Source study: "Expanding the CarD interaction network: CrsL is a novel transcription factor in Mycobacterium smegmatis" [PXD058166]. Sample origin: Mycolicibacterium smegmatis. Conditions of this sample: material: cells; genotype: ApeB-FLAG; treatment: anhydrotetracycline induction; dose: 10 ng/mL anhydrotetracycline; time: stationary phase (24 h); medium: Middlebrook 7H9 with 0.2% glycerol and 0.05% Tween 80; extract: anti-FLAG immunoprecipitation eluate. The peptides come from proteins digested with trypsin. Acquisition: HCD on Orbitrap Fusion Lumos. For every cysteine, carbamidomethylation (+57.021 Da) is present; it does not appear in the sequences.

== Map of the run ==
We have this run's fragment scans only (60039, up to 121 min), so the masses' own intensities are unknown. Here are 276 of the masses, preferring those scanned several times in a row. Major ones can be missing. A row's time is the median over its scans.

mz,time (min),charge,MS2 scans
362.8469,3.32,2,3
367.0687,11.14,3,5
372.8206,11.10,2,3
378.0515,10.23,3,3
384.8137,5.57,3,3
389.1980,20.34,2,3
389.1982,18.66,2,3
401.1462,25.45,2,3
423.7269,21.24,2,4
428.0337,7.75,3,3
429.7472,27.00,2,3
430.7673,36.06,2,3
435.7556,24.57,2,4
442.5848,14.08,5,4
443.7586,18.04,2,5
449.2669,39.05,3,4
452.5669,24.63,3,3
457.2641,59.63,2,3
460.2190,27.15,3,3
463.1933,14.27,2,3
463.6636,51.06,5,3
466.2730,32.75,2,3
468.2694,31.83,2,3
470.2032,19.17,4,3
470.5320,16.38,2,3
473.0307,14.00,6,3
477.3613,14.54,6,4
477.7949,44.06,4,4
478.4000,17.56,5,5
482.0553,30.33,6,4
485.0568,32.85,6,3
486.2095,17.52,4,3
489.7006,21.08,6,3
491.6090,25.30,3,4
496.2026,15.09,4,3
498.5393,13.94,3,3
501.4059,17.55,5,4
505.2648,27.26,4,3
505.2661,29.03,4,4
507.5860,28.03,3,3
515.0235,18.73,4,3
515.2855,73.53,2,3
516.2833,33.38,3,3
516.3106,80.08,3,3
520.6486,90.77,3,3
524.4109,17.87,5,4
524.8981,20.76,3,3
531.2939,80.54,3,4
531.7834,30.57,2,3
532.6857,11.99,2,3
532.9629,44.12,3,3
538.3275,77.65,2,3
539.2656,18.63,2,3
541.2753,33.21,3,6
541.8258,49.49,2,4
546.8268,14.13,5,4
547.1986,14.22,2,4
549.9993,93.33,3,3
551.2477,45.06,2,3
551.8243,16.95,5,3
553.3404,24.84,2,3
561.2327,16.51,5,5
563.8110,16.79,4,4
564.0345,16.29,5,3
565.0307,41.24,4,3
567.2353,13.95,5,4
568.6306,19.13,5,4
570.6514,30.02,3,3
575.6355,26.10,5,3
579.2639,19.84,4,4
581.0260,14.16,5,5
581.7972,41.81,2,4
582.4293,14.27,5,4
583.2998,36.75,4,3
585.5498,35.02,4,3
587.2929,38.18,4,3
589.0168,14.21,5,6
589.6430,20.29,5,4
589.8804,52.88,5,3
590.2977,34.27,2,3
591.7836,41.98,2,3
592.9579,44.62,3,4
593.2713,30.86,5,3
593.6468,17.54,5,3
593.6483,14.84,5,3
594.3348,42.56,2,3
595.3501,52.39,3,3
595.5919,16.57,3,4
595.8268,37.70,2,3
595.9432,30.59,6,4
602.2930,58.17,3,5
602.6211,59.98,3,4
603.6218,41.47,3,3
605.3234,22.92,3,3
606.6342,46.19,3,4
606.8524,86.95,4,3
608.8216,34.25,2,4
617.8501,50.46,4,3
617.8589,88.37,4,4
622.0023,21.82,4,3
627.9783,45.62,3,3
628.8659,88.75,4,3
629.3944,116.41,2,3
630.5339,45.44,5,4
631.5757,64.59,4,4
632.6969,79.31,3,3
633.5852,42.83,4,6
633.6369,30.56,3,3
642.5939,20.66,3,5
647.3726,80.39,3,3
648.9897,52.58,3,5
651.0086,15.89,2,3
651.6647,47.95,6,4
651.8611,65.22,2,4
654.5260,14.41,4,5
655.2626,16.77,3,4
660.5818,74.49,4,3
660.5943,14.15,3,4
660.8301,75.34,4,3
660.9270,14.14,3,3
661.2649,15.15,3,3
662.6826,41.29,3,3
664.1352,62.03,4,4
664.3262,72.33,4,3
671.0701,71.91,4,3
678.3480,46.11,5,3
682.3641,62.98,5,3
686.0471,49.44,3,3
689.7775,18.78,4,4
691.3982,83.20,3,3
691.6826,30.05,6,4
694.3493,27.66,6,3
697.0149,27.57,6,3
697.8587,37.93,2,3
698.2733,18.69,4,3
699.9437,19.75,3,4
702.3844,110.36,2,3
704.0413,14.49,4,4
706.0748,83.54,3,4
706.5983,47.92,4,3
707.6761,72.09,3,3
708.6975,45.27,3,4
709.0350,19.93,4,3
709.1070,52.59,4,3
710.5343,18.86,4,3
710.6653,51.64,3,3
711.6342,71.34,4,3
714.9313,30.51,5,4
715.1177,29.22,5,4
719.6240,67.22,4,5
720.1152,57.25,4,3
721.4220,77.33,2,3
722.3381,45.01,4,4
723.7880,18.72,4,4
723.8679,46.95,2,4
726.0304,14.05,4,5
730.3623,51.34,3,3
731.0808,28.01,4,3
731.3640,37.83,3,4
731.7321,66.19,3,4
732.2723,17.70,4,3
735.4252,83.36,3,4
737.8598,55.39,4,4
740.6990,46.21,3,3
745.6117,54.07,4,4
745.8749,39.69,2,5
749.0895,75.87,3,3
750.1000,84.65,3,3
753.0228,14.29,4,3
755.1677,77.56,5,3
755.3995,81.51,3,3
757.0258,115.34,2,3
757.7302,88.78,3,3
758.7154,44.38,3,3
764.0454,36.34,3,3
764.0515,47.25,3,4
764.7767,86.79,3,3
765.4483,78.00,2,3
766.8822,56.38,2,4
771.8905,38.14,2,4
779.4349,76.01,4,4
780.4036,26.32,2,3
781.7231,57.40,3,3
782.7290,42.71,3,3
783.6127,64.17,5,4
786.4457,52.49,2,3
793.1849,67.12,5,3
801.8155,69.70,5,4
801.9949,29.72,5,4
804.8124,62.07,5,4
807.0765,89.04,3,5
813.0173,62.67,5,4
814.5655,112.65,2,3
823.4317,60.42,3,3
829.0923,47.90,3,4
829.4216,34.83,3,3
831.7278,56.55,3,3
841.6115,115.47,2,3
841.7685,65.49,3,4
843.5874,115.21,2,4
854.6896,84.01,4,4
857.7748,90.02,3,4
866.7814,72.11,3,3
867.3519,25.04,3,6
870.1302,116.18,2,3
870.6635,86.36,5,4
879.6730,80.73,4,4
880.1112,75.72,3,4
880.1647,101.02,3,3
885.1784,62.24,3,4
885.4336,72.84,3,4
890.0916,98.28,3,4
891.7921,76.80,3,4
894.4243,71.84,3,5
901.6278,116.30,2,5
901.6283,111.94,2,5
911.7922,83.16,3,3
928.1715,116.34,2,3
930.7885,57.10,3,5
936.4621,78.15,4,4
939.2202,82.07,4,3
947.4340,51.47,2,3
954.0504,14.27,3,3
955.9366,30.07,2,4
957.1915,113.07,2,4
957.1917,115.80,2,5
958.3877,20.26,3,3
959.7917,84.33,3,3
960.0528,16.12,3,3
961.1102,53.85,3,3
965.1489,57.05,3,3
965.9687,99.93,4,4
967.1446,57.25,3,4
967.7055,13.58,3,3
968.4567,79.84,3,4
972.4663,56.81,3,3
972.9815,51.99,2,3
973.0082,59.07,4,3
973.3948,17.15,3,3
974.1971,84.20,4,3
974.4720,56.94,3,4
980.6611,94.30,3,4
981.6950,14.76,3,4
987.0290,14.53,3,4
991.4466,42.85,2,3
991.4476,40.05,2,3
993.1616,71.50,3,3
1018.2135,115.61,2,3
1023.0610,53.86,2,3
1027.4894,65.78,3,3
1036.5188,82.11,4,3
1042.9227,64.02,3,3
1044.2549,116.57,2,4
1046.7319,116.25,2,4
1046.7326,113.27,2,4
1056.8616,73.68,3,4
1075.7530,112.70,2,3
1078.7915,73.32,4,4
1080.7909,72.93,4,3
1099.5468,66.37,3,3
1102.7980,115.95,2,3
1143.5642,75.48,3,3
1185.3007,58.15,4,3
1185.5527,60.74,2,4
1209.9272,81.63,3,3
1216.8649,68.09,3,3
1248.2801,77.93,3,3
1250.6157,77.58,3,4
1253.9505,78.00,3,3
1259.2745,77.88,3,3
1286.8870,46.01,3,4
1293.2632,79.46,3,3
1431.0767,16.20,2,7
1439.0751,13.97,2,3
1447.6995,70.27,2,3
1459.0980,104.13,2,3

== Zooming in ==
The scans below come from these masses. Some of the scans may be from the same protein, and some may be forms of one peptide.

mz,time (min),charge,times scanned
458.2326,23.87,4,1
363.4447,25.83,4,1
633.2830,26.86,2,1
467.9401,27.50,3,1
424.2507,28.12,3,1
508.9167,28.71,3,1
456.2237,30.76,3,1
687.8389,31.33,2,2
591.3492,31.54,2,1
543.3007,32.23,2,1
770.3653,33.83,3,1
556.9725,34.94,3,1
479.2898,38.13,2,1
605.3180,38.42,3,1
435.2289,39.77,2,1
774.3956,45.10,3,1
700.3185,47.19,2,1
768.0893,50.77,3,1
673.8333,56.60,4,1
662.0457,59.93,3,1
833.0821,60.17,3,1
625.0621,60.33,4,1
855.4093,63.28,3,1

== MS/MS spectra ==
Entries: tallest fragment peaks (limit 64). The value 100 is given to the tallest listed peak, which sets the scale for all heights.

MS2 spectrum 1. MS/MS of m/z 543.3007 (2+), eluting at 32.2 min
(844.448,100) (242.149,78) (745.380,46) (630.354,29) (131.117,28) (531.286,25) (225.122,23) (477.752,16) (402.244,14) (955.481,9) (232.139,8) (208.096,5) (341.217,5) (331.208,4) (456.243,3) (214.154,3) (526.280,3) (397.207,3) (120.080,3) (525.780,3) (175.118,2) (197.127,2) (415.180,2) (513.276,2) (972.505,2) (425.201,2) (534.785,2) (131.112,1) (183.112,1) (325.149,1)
Proposed peptides:
* LQVDVEAVGR	0.99
Source protein: Integral membrane protein (MSMEG_5066, A0R2C8)
What each peak is: 175.12 -> y1, 214.15 -> a2, 225.12 -> b2-17, 232.14 -> y2, 242.15 -> b2, 331.21 -> y3, 341.22 -> b3, 402.24 -> y4, 415.18 -> int(DVEA), 456.24 -> b4, 477.75 -> y9-18^2, 513.28 -> y5-18, 531.29 -> y5, 534.79 -> prec-17^2, 630.35 -> y6, 745.38 -> y7, 844.45 -> y8, 955.48 -> y9-17, 972.51 -> y9

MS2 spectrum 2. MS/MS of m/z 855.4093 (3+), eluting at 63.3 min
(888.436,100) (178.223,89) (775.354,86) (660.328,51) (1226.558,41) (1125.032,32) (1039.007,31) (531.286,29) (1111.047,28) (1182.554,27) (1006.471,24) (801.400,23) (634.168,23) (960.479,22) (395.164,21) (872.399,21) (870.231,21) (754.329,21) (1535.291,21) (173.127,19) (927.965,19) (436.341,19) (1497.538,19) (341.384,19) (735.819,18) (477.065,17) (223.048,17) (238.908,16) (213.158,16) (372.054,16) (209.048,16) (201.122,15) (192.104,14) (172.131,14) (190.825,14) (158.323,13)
Proposed peptides:
* LSDGDFTLDREAADAVLDEINER	0.90
Source protein: Electron transfer flavoprotein subunit beta (etfB, I7G6A9)
What each peak is: 173.13 -> a2, 201.12 -> b2, 531.29 -> y4, 660.33 -> y5, 775.35 -> y6, 888.44 -> y7, 1039.01 -> y18^2, 1125.03 -> y20^2, 1182.55 -> y21^2

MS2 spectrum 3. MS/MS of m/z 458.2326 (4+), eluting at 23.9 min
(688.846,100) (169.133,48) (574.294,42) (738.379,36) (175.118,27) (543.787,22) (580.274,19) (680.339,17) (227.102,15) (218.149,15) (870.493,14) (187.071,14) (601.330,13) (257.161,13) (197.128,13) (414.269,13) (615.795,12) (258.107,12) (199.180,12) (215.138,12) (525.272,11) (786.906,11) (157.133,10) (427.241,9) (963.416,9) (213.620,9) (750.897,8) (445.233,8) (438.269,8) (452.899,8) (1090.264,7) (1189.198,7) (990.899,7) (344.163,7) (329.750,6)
Proposed peptides:
* AGEPVGGMNFHRYPVAK	0.90
Source protein: Secreted protein (MSMEG_1837, A0QTG9)
What each peak is: 218.15 -> y2, 258.11 -> b3, 414.27 -> y4, 688.85 -> y12^2, 738.38 -> y13^2, 786.91 -> y14^2, 870.49 -> y7

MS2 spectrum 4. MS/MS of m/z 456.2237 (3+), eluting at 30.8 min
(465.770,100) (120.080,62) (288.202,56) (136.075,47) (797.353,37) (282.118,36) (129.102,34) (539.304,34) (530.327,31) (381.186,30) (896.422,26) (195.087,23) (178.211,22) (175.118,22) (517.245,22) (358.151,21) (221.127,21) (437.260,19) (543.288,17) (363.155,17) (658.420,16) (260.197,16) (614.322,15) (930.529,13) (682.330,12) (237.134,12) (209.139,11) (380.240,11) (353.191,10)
Proposed peptides:
* IYGHVDASYWR	0.99
Source protein: Nucleotidyl transferase (mpg1, I7G505)
What each peak is: 136.08 -> Imm-Y, 175.12 -> y1, 358.15 -> int(YGH), 517.25 -> y8^2, 682.33 -> y5, 797.35 -> y6, 896.42 -> y7

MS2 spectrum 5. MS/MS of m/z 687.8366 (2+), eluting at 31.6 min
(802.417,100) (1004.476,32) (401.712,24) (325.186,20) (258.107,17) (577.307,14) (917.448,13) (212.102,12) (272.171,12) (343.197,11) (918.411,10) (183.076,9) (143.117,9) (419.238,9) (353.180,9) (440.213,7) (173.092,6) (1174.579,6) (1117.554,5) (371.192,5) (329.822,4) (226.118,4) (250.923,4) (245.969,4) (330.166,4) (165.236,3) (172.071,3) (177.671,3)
Proposed peptides:
* EAGLSDPQGTFPR	0.99
Source protein: Xanthine/uracil/vitamin C permease (MSMEI_0549, I7F607)
What each peak is: 173.09 -> a2, 183.08 -> b2-18, 226.12 -> int(PQ), 258.11 -> b3, 272.17 -> y2, 343.20 -> a4, 353.18 -> b4-18, 371.19 -> b4, 401.71 -> y7^2, 419.24 -> y3, 440.21 -> b5-18, 577.31 -> y5, 802.42 -> y7, 917.45 -> y8, 1004.48 -> y9, 1117.55 -> y10, 1174.58 -> y11

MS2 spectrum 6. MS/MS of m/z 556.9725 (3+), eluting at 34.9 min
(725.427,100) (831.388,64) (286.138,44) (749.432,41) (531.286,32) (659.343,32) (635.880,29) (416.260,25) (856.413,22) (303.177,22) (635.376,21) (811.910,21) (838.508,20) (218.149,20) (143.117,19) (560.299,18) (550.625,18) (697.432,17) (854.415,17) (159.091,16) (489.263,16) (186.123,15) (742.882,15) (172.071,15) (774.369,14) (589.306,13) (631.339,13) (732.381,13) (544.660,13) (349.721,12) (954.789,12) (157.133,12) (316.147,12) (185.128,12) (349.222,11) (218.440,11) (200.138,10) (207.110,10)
Proposed peptides:
* ALIRDGVIGDGADIGAR	0.99
Source protein: Nucleotidyl transferase (mpg1, I7G505)
What each peak is: 157.13 -> a2, 185.13 -> b2, 286.14 -> int(IGD), 303.18 -> y3, 416.26 -> y4, 531.29 -> y5, 659.34 -> y7, 697.43 -> a7, 725.43 -> b7, 774.37 -> y8, 831.39 -> y9, 838.51 -> b8

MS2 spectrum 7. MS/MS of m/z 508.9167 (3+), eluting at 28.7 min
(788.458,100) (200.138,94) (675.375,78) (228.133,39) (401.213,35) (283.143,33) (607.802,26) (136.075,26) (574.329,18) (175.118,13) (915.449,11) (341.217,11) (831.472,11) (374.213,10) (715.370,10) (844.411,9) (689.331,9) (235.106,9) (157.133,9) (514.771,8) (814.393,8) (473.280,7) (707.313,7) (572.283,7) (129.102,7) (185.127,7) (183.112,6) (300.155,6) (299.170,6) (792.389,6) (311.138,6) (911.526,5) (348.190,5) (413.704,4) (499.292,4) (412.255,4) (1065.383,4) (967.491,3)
Proposed peptides:
* FYADLAEAKDPER	0.99
Source protein: AB hydrolase-1 domain-containing protein (MSMEG_0625, A0QQ49)
What each peak is: 136.08 -> Imm-Y, 175.12 -> y1, 283.14 -> a2, 300.16 -> int(ADL), 311.14 -> b2, 401.21 -> y3, 413.70 -> y7-18^2, 514.77 -> y9^2, 572.28 -> y10^2, 607.80 -> y11^2, 689.33 -> y12^2, 715.37 -> y6, 844.41 -> y7, 915.45 -> y8
Another precursor seems to contribute: NIITTVAQR, charge 2, m/z 508.30; its peaks: 228.13 -> b2, 341.22 -> b3, 374.21 -> y3, 473.28 -> y4, 574.33 -> y5, 675.38 -> y6, 788.46 -> y7

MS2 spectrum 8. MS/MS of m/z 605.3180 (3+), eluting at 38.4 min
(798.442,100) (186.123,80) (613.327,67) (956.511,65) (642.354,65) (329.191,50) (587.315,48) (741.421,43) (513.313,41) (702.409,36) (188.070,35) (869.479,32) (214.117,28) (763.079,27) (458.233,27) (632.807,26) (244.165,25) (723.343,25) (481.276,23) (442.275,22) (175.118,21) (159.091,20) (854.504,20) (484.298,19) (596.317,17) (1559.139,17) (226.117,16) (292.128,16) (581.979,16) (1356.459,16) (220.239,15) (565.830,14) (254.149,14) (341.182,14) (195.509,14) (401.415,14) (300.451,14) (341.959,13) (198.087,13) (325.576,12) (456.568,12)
Proposed peptides:
* NVSAQASTVSAGVEALGPR	0.99
Source protein: Conserved transmembrane protein (MSMEG_0236, A0QP13)
What each peak is: 175.12 -> y1, 186.12 -> a2, 214.12 -> b2, 329.19 -> y3, 442.28 -> y4, 513.31 -> y5, 613.33 -> y13-18^2, 642.35 -> y6, 741.42 -> y7, 798.44 -> y8, 869.48 -> y9, 956.51 -> y10

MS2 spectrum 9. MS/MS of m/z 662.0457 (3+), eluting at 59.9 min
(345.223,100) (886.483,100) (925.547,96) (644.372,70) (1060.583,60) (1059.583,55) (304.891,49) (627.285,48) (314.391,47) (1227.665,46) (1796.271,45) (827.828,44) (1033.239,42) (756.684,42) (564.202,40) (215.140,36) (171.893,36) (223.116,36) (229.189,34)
Proposed peptides:
* VLSVEREVFPALLADGLR	0.90
Source protein: Nucleotidyl transferase (mpg1, I7G505)
What each peak is: 345.22 -> y3, 644.37 -> y6, 886.48 -> y16^2, 925.55 -> y9, 1059.58 -> b9, 1060.58 -> b9 M+1, 1227.67 -> b11

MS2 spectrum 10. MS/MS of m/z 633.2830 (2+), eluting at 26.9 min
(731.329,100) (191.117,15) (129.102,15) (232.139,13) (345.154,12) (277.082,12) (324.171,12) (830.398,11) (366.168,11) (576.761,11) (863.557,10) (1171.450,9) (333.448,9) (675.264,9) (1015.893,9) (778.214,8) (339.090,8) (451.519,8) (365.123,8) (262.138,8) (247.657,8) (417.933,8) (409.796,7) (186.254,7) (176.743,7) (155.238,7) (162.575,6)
Proposed peptides:
* AFGCVPTDADGR	0.75
* anything else	0.25
Source protein: Nucleotidyl transferase (mpg1, I7G505), if the peptide is right
What each peak is: 191.12 -> a2, 232.14 -> y2, 366.17 -> y7^2, 731.33 -> y7, 830.40 -> y8

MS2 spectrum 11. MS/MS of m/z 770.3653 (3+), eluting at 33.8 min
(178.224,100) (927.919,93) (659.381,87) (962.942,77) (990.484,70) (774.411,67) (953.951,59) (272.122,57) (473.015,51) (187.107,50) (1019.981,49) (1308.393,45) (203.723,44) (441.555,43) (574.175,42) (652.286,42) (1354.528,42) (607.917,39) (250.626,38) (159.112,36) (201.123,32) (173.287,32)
Proposed peptides:
* GDVLAARPDCTYDTDGASAVVR	0.60
* anything else	0.40
Source protein: 4,4'-diaponeurosporenoate glycosyltransferase (MSMEI_5803, I7GF76), if the peptide is right
What each peak is: 272.12 -> b3, 659.38 -> y7, 774.41 -> y8, 962.94 -> y18^2, 990.48 -> y10

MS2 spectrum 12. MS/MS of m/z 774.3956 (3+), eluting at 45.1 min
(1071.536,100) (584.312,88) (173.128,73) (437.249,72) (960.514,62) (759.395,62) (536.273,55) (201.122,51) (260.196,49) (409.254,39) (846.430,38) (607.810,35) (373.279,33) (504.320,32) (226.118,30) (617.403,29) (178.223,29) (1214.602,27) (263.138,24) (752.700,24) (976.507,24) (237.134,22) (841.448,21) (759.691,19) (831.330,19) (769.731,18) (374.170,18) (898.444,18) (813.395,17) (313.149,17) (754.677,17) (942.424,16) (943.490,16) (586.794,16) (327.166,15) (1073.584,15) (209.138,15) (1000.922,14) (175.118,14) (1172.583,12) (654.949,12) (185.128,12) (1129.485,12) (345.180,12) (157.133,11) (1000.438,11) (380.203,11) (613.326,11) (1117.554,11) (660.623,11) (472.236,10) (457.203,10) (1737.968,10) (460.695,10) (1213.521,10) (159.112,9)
Proposed peptides:
* IASSVAEATATFTPQSPTASIDR	0.90
Source protein: Conserved transmembrane protein (MSMEG_0236, A0QP13)
What each peak is: 157.13 -> a2, 175.12 -> y1, 185.13 -> b2, 313.15 -> int(PQS), 327.17 -> int(TPQ), 380.20 -> y7^2, 536.27 -> y10^2, 586.79 -> y11^2, 759.40 -> y7, 846.43 -> y8, 1071.54 -> y10, 1172.58 -> y11

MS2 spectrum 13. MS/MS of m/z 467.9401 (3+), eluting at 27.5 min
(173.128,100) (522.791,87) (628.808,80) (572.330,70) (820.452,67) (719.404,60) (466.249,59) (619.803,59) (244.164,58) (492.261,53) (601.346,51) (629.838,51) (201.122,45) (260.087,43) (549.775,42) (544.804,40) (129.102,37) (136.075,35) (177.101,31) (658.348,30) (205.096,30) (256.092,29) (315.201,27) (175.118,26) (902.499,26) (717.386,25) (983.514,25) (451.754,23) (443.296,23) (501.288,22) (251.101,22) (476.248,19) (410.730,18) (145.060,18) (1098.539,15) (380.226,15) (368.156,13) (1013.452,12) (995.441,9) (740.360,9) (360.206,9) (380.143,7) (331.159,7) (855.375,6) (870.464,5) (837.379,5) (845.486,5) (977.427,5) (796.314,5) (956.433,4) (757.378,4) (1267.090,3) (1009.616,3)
Proposed peptides:
* TVLSVGKQDLVSR	0.99
Source protein: Secreted protein (MSMEG_1837, A0QTG9)
What each peak is: 173.13 -> a2, 175.12 -> y1, 201.12 -> b2, 451.75 -> y8^2, 501.29 -> y9^2, 544.80 -> y10^2, 601.35 -> y11^2, 717.39 -> y6, 845.49 -> y7, 902.50 -> y8
Another precursor seems to contribute: FGTDYTFEKAPK, charge 3, m/z 468.57; its peaks: 205.10 -> b2, 244.16 -> y2, 315.20 -> y3, 443.30 -> y4, 719.40 -> y6, 820.45 -> y7, 983.51 -> y8, 1098.54 -> y9

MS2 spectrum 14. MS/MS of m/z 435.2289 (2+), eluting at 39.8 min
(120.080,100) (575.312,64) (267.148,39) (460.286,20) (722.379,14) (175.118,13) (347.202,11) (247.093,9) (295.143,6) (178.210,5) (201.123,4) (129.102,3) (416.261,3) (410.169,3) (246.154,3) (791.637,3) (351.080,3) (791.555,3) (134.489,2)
Proposed peptides:
* FFDITAR	0.99
Source protein: Xanthine/uracil/vitamin C permease (MSMEI_0549, I7F607)
What each peak is: 120.08 -> Imm-F, 175.12 -> y1, 246.15 -> y2, 267.15 -> a2, 295.14 -> b2, 347.20 -> y3, 410.17 -> b3, 460.29 -> y4, 575.31 -> y5, 722.38 -> y6

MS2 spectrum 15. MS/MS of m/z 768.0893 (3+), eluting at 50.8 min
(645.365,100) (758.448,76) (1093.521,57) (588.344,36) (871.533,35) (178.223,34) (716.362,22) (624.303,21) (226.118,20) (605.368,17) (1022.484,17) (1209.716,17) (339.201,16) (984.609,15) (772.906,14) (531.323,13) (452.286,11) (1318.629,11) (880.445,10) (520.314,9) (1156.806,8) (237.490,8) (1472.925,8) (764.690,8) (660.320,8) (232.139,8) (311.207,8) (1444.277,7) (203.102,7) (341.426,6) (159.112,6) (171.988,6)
Proposed peptides:
* GESLVHDGAGVAPGALLIGGTVVGR	0.90
Source protein: Nucleotidyl transferase (mpg1, I7G505)
What each peak is: 226.12 -> int(APG), 232.14 -> y2, 339.20 -> int(PGAL), 452.29 -> int(PGALL), 531.32 -> y5, 588.34 -> y6, 605.37 -> y13^2, 624.30 -> b14^2, 645.37 -> y7, 716.36 -> b16^2, 758.45 -> y8, 772.91 -> b17^2, 871.53 -> y9, 984.61 -> y10, 1022.48 -> b11, 1093.52 -> b12, 1209.72 -> y13, 1318.63 -> b15

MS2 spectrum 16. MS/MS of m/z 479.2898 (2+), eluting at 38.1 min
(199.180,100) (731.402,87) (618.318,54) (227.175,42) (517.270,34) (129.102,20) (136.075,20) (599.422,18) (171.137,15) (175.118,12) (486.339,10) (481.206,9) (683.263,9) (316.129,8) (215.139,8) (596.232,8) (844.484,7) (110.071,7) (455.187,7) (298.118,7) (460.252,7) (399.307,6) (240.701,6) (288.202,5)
Proposed peptides:
* LIITGLGDR	0.99
Source protein: AB hydrolase-1 domain-containing protein (MSMEG_0625, A0QQ49)
What each peak is: 175.12 -> y1, 199.18 -> a2, 215.14 -> int(IT), 227.18 -> b2, 460.25 -> y4, 517.27 -> y5, 618.32 -> y6, 731.40 -> y7, 844.48 -> y8

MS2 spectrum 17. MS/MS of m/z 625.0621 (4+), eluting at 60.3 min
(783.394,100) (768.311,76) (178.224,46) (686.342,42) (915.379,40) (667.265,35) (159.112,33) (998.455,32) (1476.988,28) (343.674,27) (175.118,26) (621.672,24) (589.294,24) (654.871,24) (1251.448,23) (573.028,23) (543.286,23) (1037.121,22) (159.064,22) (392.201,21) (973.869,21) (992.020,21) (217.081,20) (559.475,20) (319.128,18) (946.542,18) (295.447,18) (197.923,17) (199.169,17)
Proposed peptides:
* ELEEIRDMISELQQPPPTTDR	0.60
* anything else	0.40
Source protein: Integral membrane protein (MSMEG_5066, A0R2C8), if the peptide is right
What each peak is: 175.12 -> y1, 343.67 -> y6^2, 392.20 -> y7^2, 589.29 -> y5, 686.34 -> y6, 783.39 -> y7, 998.46 -> b8-18

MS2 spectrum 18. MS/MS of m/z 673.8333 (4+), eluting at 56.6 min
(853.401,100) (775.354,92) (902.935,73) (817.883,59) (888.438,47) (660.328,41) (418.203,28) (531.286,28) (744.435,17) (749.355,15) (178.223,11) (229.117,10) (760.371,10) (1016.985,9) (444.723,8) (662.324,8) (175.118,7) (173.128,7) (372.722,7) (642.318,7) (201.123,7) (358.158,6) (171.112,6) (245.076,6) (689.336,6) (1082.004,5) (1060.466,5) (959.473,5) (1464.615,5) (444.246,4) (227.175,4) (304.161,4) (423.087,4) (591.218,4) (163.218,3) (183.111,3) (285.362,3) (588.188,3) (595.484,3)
Against scan 2, this peptide measures about 128.10 Da heavier. Recurring here: that scan's y4, y5, y6 and y7.
Proposed peptides:
* KLSDGDFTLDREAADAVLDEINER	0.99
Source protein: Electron transfer flavoprotein subunit beta (etfB, I7G6A9)
What each peak is: 171.11 -> int(AV), 173.13 -> int(LS-28), 175.12 -> y1, 183.11 -> int(LS-18), 201.12 -> int(LS), 229.12 -> int(LD), 245.08 -> int(DE), 304.16 -> y2, 358.16 -> int(LDE), 418.20 -> y3, 444.25 -> b4, 444.72 -> y7^2, 531.29 -> y4, 642.32 -> y5-18, 660.33 -> y5, 689.34 -> b12^2, 760.37 -> b14^2, 775.35 -> y6, 817.88 -> b15^2, 853.40 -> b16^2, 888.44 -> y7, 902.94 -> b17^2, 959.47 -> b18^2, 1016.99 -> b19^2

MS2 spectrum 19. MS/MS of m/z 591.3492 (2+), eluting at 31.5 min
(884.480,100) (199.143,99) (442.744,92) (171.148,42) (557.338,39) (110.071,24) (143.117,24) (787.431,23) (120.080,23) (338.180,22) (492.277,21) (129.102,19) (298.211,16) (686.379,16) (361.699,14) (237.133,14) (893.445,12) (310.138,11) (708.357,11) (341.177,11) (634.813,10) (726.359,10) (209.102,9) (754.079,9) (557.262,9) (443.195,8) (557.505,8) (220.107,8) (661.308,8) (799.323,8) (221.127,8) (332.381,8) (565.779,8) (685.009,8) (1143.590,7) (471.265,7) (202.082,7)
Proposed peptides:
* VVVPTEPSVVR	0.99
Source protein: 4,4'-diaponeurosporenoate glycosyltransferase (MSMEI_5803, I7GF76)
What each peak is: 171.15 -> a2, 199.14 -> b2, 298.21 -> b3, 442.74 -> y8^2, 492.28 -> y9^2, 557.34 -> y5, 686.38 -> y6, 787.43 -> y7, 884.48 -> y8

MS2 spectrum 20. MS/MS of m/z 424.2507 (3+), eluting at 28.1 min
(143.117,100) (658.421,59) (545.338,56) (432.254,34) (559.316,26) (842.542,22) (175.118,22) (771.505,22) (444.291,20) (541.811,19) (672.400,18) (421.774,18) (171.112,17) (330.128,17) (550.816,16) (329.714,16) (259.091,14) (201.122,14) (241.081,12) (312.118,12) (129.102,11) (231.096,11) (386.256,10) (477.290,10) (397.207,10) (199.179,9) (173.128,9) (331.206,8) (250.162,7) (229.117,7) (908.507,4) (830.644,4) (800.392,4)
Proposed peptides:
* AVEEALLIKER	0.99
Source protein: Electron transfer flavoprotein subunit beta (etfB, I7G6A9)
What each peak is: 143.12 -> a2, 171.11 -> b2, 175.12 -> y1, 201.12 -> int(VE-28), 229.12 -> int(VE), 231.10 -> int(EE-28), 241.08 -> int(EE-18), 259.09 -> int(EE), 312.12 -> int(EEA-18), 329.71 -> y5^2, 330.13 -> int(EEA), 386.26 -> y6^2, 421.77 -> y7^2, 432.25 -> y3, 477.29 -> y8-18^2, 541.81 -> y9-18^2, 545.34 -> y4, 550.82 -> y9^2, 658.42 -> y5, 771.51 -> y6, 842.54 -> y7
Another precursor seems to contribute: SSLDLGVR, charge 2, m/z 423.74; its peaks: 331.21 -> y3, 444.29 -> y4, 559.32 -> y5, 672.40 -> y6

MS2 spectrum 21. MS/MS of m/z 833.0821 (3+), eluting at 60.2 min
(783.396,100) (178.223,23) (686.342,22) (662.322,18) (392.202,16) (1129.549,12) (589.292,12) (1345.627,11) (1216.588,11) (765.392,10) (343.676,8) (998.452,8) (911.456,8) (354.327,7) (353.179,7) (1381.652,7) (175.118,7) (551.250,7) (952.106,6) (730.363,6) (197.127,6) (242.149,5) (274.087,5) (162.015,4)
Proposed peptides:
* ELEEIRDMISELQQPPPTTDR	0.90
Source protein: Integral membrane protein (MSMEG_5066, A0R2C8)
What each peak is: 175.12 -> y1, 242.15 -> int(LQ), 343.68 -> y6^2, 392.20 -> y7^2, 589.29 -> y5, 686.34 -> y6, 765.39 -> y7-18, 783.40 -> y7, 911.46 -> y8, 998.45 -> b8-18, 1129.55 -> b9, 1216.59 -> b10, 1345.63 -> b11

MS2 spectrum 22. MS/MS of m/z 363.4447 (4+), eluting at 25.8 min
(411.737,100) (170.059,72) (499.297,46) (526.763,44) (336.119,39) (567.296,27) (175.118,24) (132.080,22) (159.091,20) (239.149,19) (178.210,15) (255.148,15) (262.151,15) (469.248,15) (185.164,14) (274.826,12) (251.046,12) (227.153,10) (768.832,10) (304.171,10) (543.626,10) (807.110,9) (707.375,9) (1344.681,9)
Proposed peptides:
* WLVDDVRPAHSR	0.99
Source protein: Conserved transmembrane protein (MSMEG_0236, A0QP13)
What each peak is: 159.09 -> Imm-W, 175.12 -> y1, 262.15 -> y2, 274.83 -> y7^3, 411.74 -> y7^2, 469.25 -> y8^2, 526.76 -> y9^2, 567.30 -> y5

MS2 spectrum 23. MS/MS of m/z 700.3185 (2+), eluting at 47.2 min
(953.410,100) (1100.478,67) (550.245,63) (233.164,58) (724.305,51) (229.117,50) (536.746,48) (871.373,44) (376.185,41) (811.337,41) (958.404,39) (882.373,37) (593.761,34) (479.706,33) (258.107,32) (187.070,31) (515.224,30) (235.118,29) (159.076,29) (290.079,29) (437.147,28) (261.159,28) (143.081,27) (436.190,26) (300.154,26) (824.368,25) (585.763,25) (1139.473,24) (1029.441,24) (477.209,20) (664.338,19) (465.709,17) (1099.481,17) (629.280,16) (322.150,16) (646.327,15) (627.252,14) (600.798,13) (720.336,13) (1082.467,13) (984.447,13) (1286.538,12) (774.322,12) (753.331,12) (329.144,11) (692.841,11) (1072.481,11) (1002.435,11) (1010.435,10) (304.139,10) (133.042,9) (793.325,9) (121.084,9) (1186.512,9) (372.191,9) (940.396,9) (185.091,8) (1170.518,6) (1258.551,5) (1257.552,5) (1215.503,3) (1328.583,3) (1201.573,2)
Proposed peptides:
* AEVFEAEFGD(me)GSK	0.25
* AEVFEAE(me)FGDGSK	0.15
* anything else	0.60
The fragments leave the site open.
Source protein: Nucleotidyl transferase (mpg1, I7G505), if the peptide is right
What each peak is under the best match: 300.15 -> b3, 304.14 -> y6-17^2, 477.21 -> y9^2, 629.28 -> b6-18, 753.33 -> y7, 824.37 -> y8, 953.41 -> y9, 1082.47 -> y10-18, 1100.48 -> y10, 1328.58 -> y12

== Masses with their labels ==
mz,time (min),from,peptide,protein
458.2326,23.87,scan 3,AGEPVGGMNFHRYPVAK,Secreted protein (A0QTG9)
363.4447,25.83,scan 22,WLVDDVRPAHSR,Conserved transmembrane protein (A0QP13)
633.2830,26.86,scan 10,AFGCVPTDADGR (uncertain),"mpg1, if the peptide is right"
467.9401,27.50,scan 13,TVLSVGKQDLVSR,Secreted protein (A0QTG9)
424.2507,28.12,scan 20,AVEEALLIKER,etfB
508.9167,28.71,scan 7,FYADLAEAKDPER,AB hydrolase-1 domain-containing protein (A0QQ49)
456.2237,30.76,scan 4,IYGHVDASYWR,mpg1
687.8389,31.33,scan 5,EAGLSDPQGTFPR,Xanthine/uracil/vitamin C permease (I7F607)
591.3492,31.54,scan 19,VVVPTEPSVVR,"4,4'-diaponeurosporenoate glycosyltransferase (I7GF76)"
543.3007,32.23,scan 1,LQVDVEAVGR,Integral membrane protein (A0R2C8)
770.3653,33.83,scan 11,GDVLAARPDCTYDTDGASAVVR (uncertain),"4,4'-diaponeurosporenoate glycosyltransferase (I7GF76), if the peptide is right"
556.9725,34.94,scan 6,ALIRDGVIGDGADIGAR,mpg1
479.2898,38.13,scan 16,LIITGLGDR,AB hydrolase-1 domain-containing protein (A0QQ49)
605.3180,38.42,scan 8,NVSAQASTVSAGVEALGPR,Conserved transmembrane protein (A0QP13)
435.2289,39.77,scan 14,FFDITAR,Xanthine/uracil/vitamin C permease (I7F607)
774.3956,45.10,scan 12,IASSVAEATATFTPQSPTASIDR,Conserved transmembrane protein (A0QP13)
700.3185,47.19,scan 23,AEVFEAEFGD(me)GSK (only a guess),"mpg1, if the peptide is right"
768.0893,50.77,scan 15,GESLVHDGAGVAPGALLIGGTVVGR,mpg1
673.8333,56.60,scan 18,KLSDGDFTLDREAADAVLDEINER,etfB
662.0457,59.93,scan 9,VLSVEREVFPALLADGLR,mpg1
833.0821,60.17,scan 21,ELEEIRDMISELQQPPPTTDR,Integral membrane protein (A0R2C8)
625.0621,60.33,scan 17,ELEEIRDMISELQQPPPTTDR (uncertain),"Integral membrane protein (A0R2C8), if the peptide is right"
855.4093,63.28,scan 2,LSDGDFTLDREAADAVLDEINER,etfB

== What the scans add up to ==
- Scans 1 and 21: 2 peptides of Integral membrane protein (MSMEG_5066, A0R2C8). These scans cover residues 21-30 and 145-165 of its 182 residues. Scan 17 may belong here too.
- Scans 2, 18 and 20: 3 peptides of Electron transfer flavoprotein subunit beta (etfB, I7G6A9). These scans cover residues 19-53 of its 263 residues.
- Scans 3 and 13: 2 peptides of Secreted protein (MSMEG_1837, A0QTG9). These scans cover residues 291-307 and 351-363 of its 469 residues.
- Scans 4, 6, 9 and 15: 4 peptides of Nucleotidyl transferase (mpg1, I7G505). These scans cover residues 207-235, 265-289 and 331-347 of its 373 residues. Scans 10 and 23 may belong here too.
- Scans 5 and 14: 2 peptides of Xanthine/uracil/vitamin C permease (MSMEI_0549, I7F607). These scans cover residues 7-13 and 298-310 of its 470 residues.
- Scans 7 and 16: 2 peptides of AB hydrolase-1 domain-containing protein (MSMEG_0625, A0QQ49). These scans cover residues 87-99 and 342-350 of its 399 residues.
- Scans 8, 12 and 22: 3 peptides of Conserved transmembrane protein (MSMEG_0236, A0QP13). These scans cover residues 113-135, 163-181 and 218-229 of its 229 residues.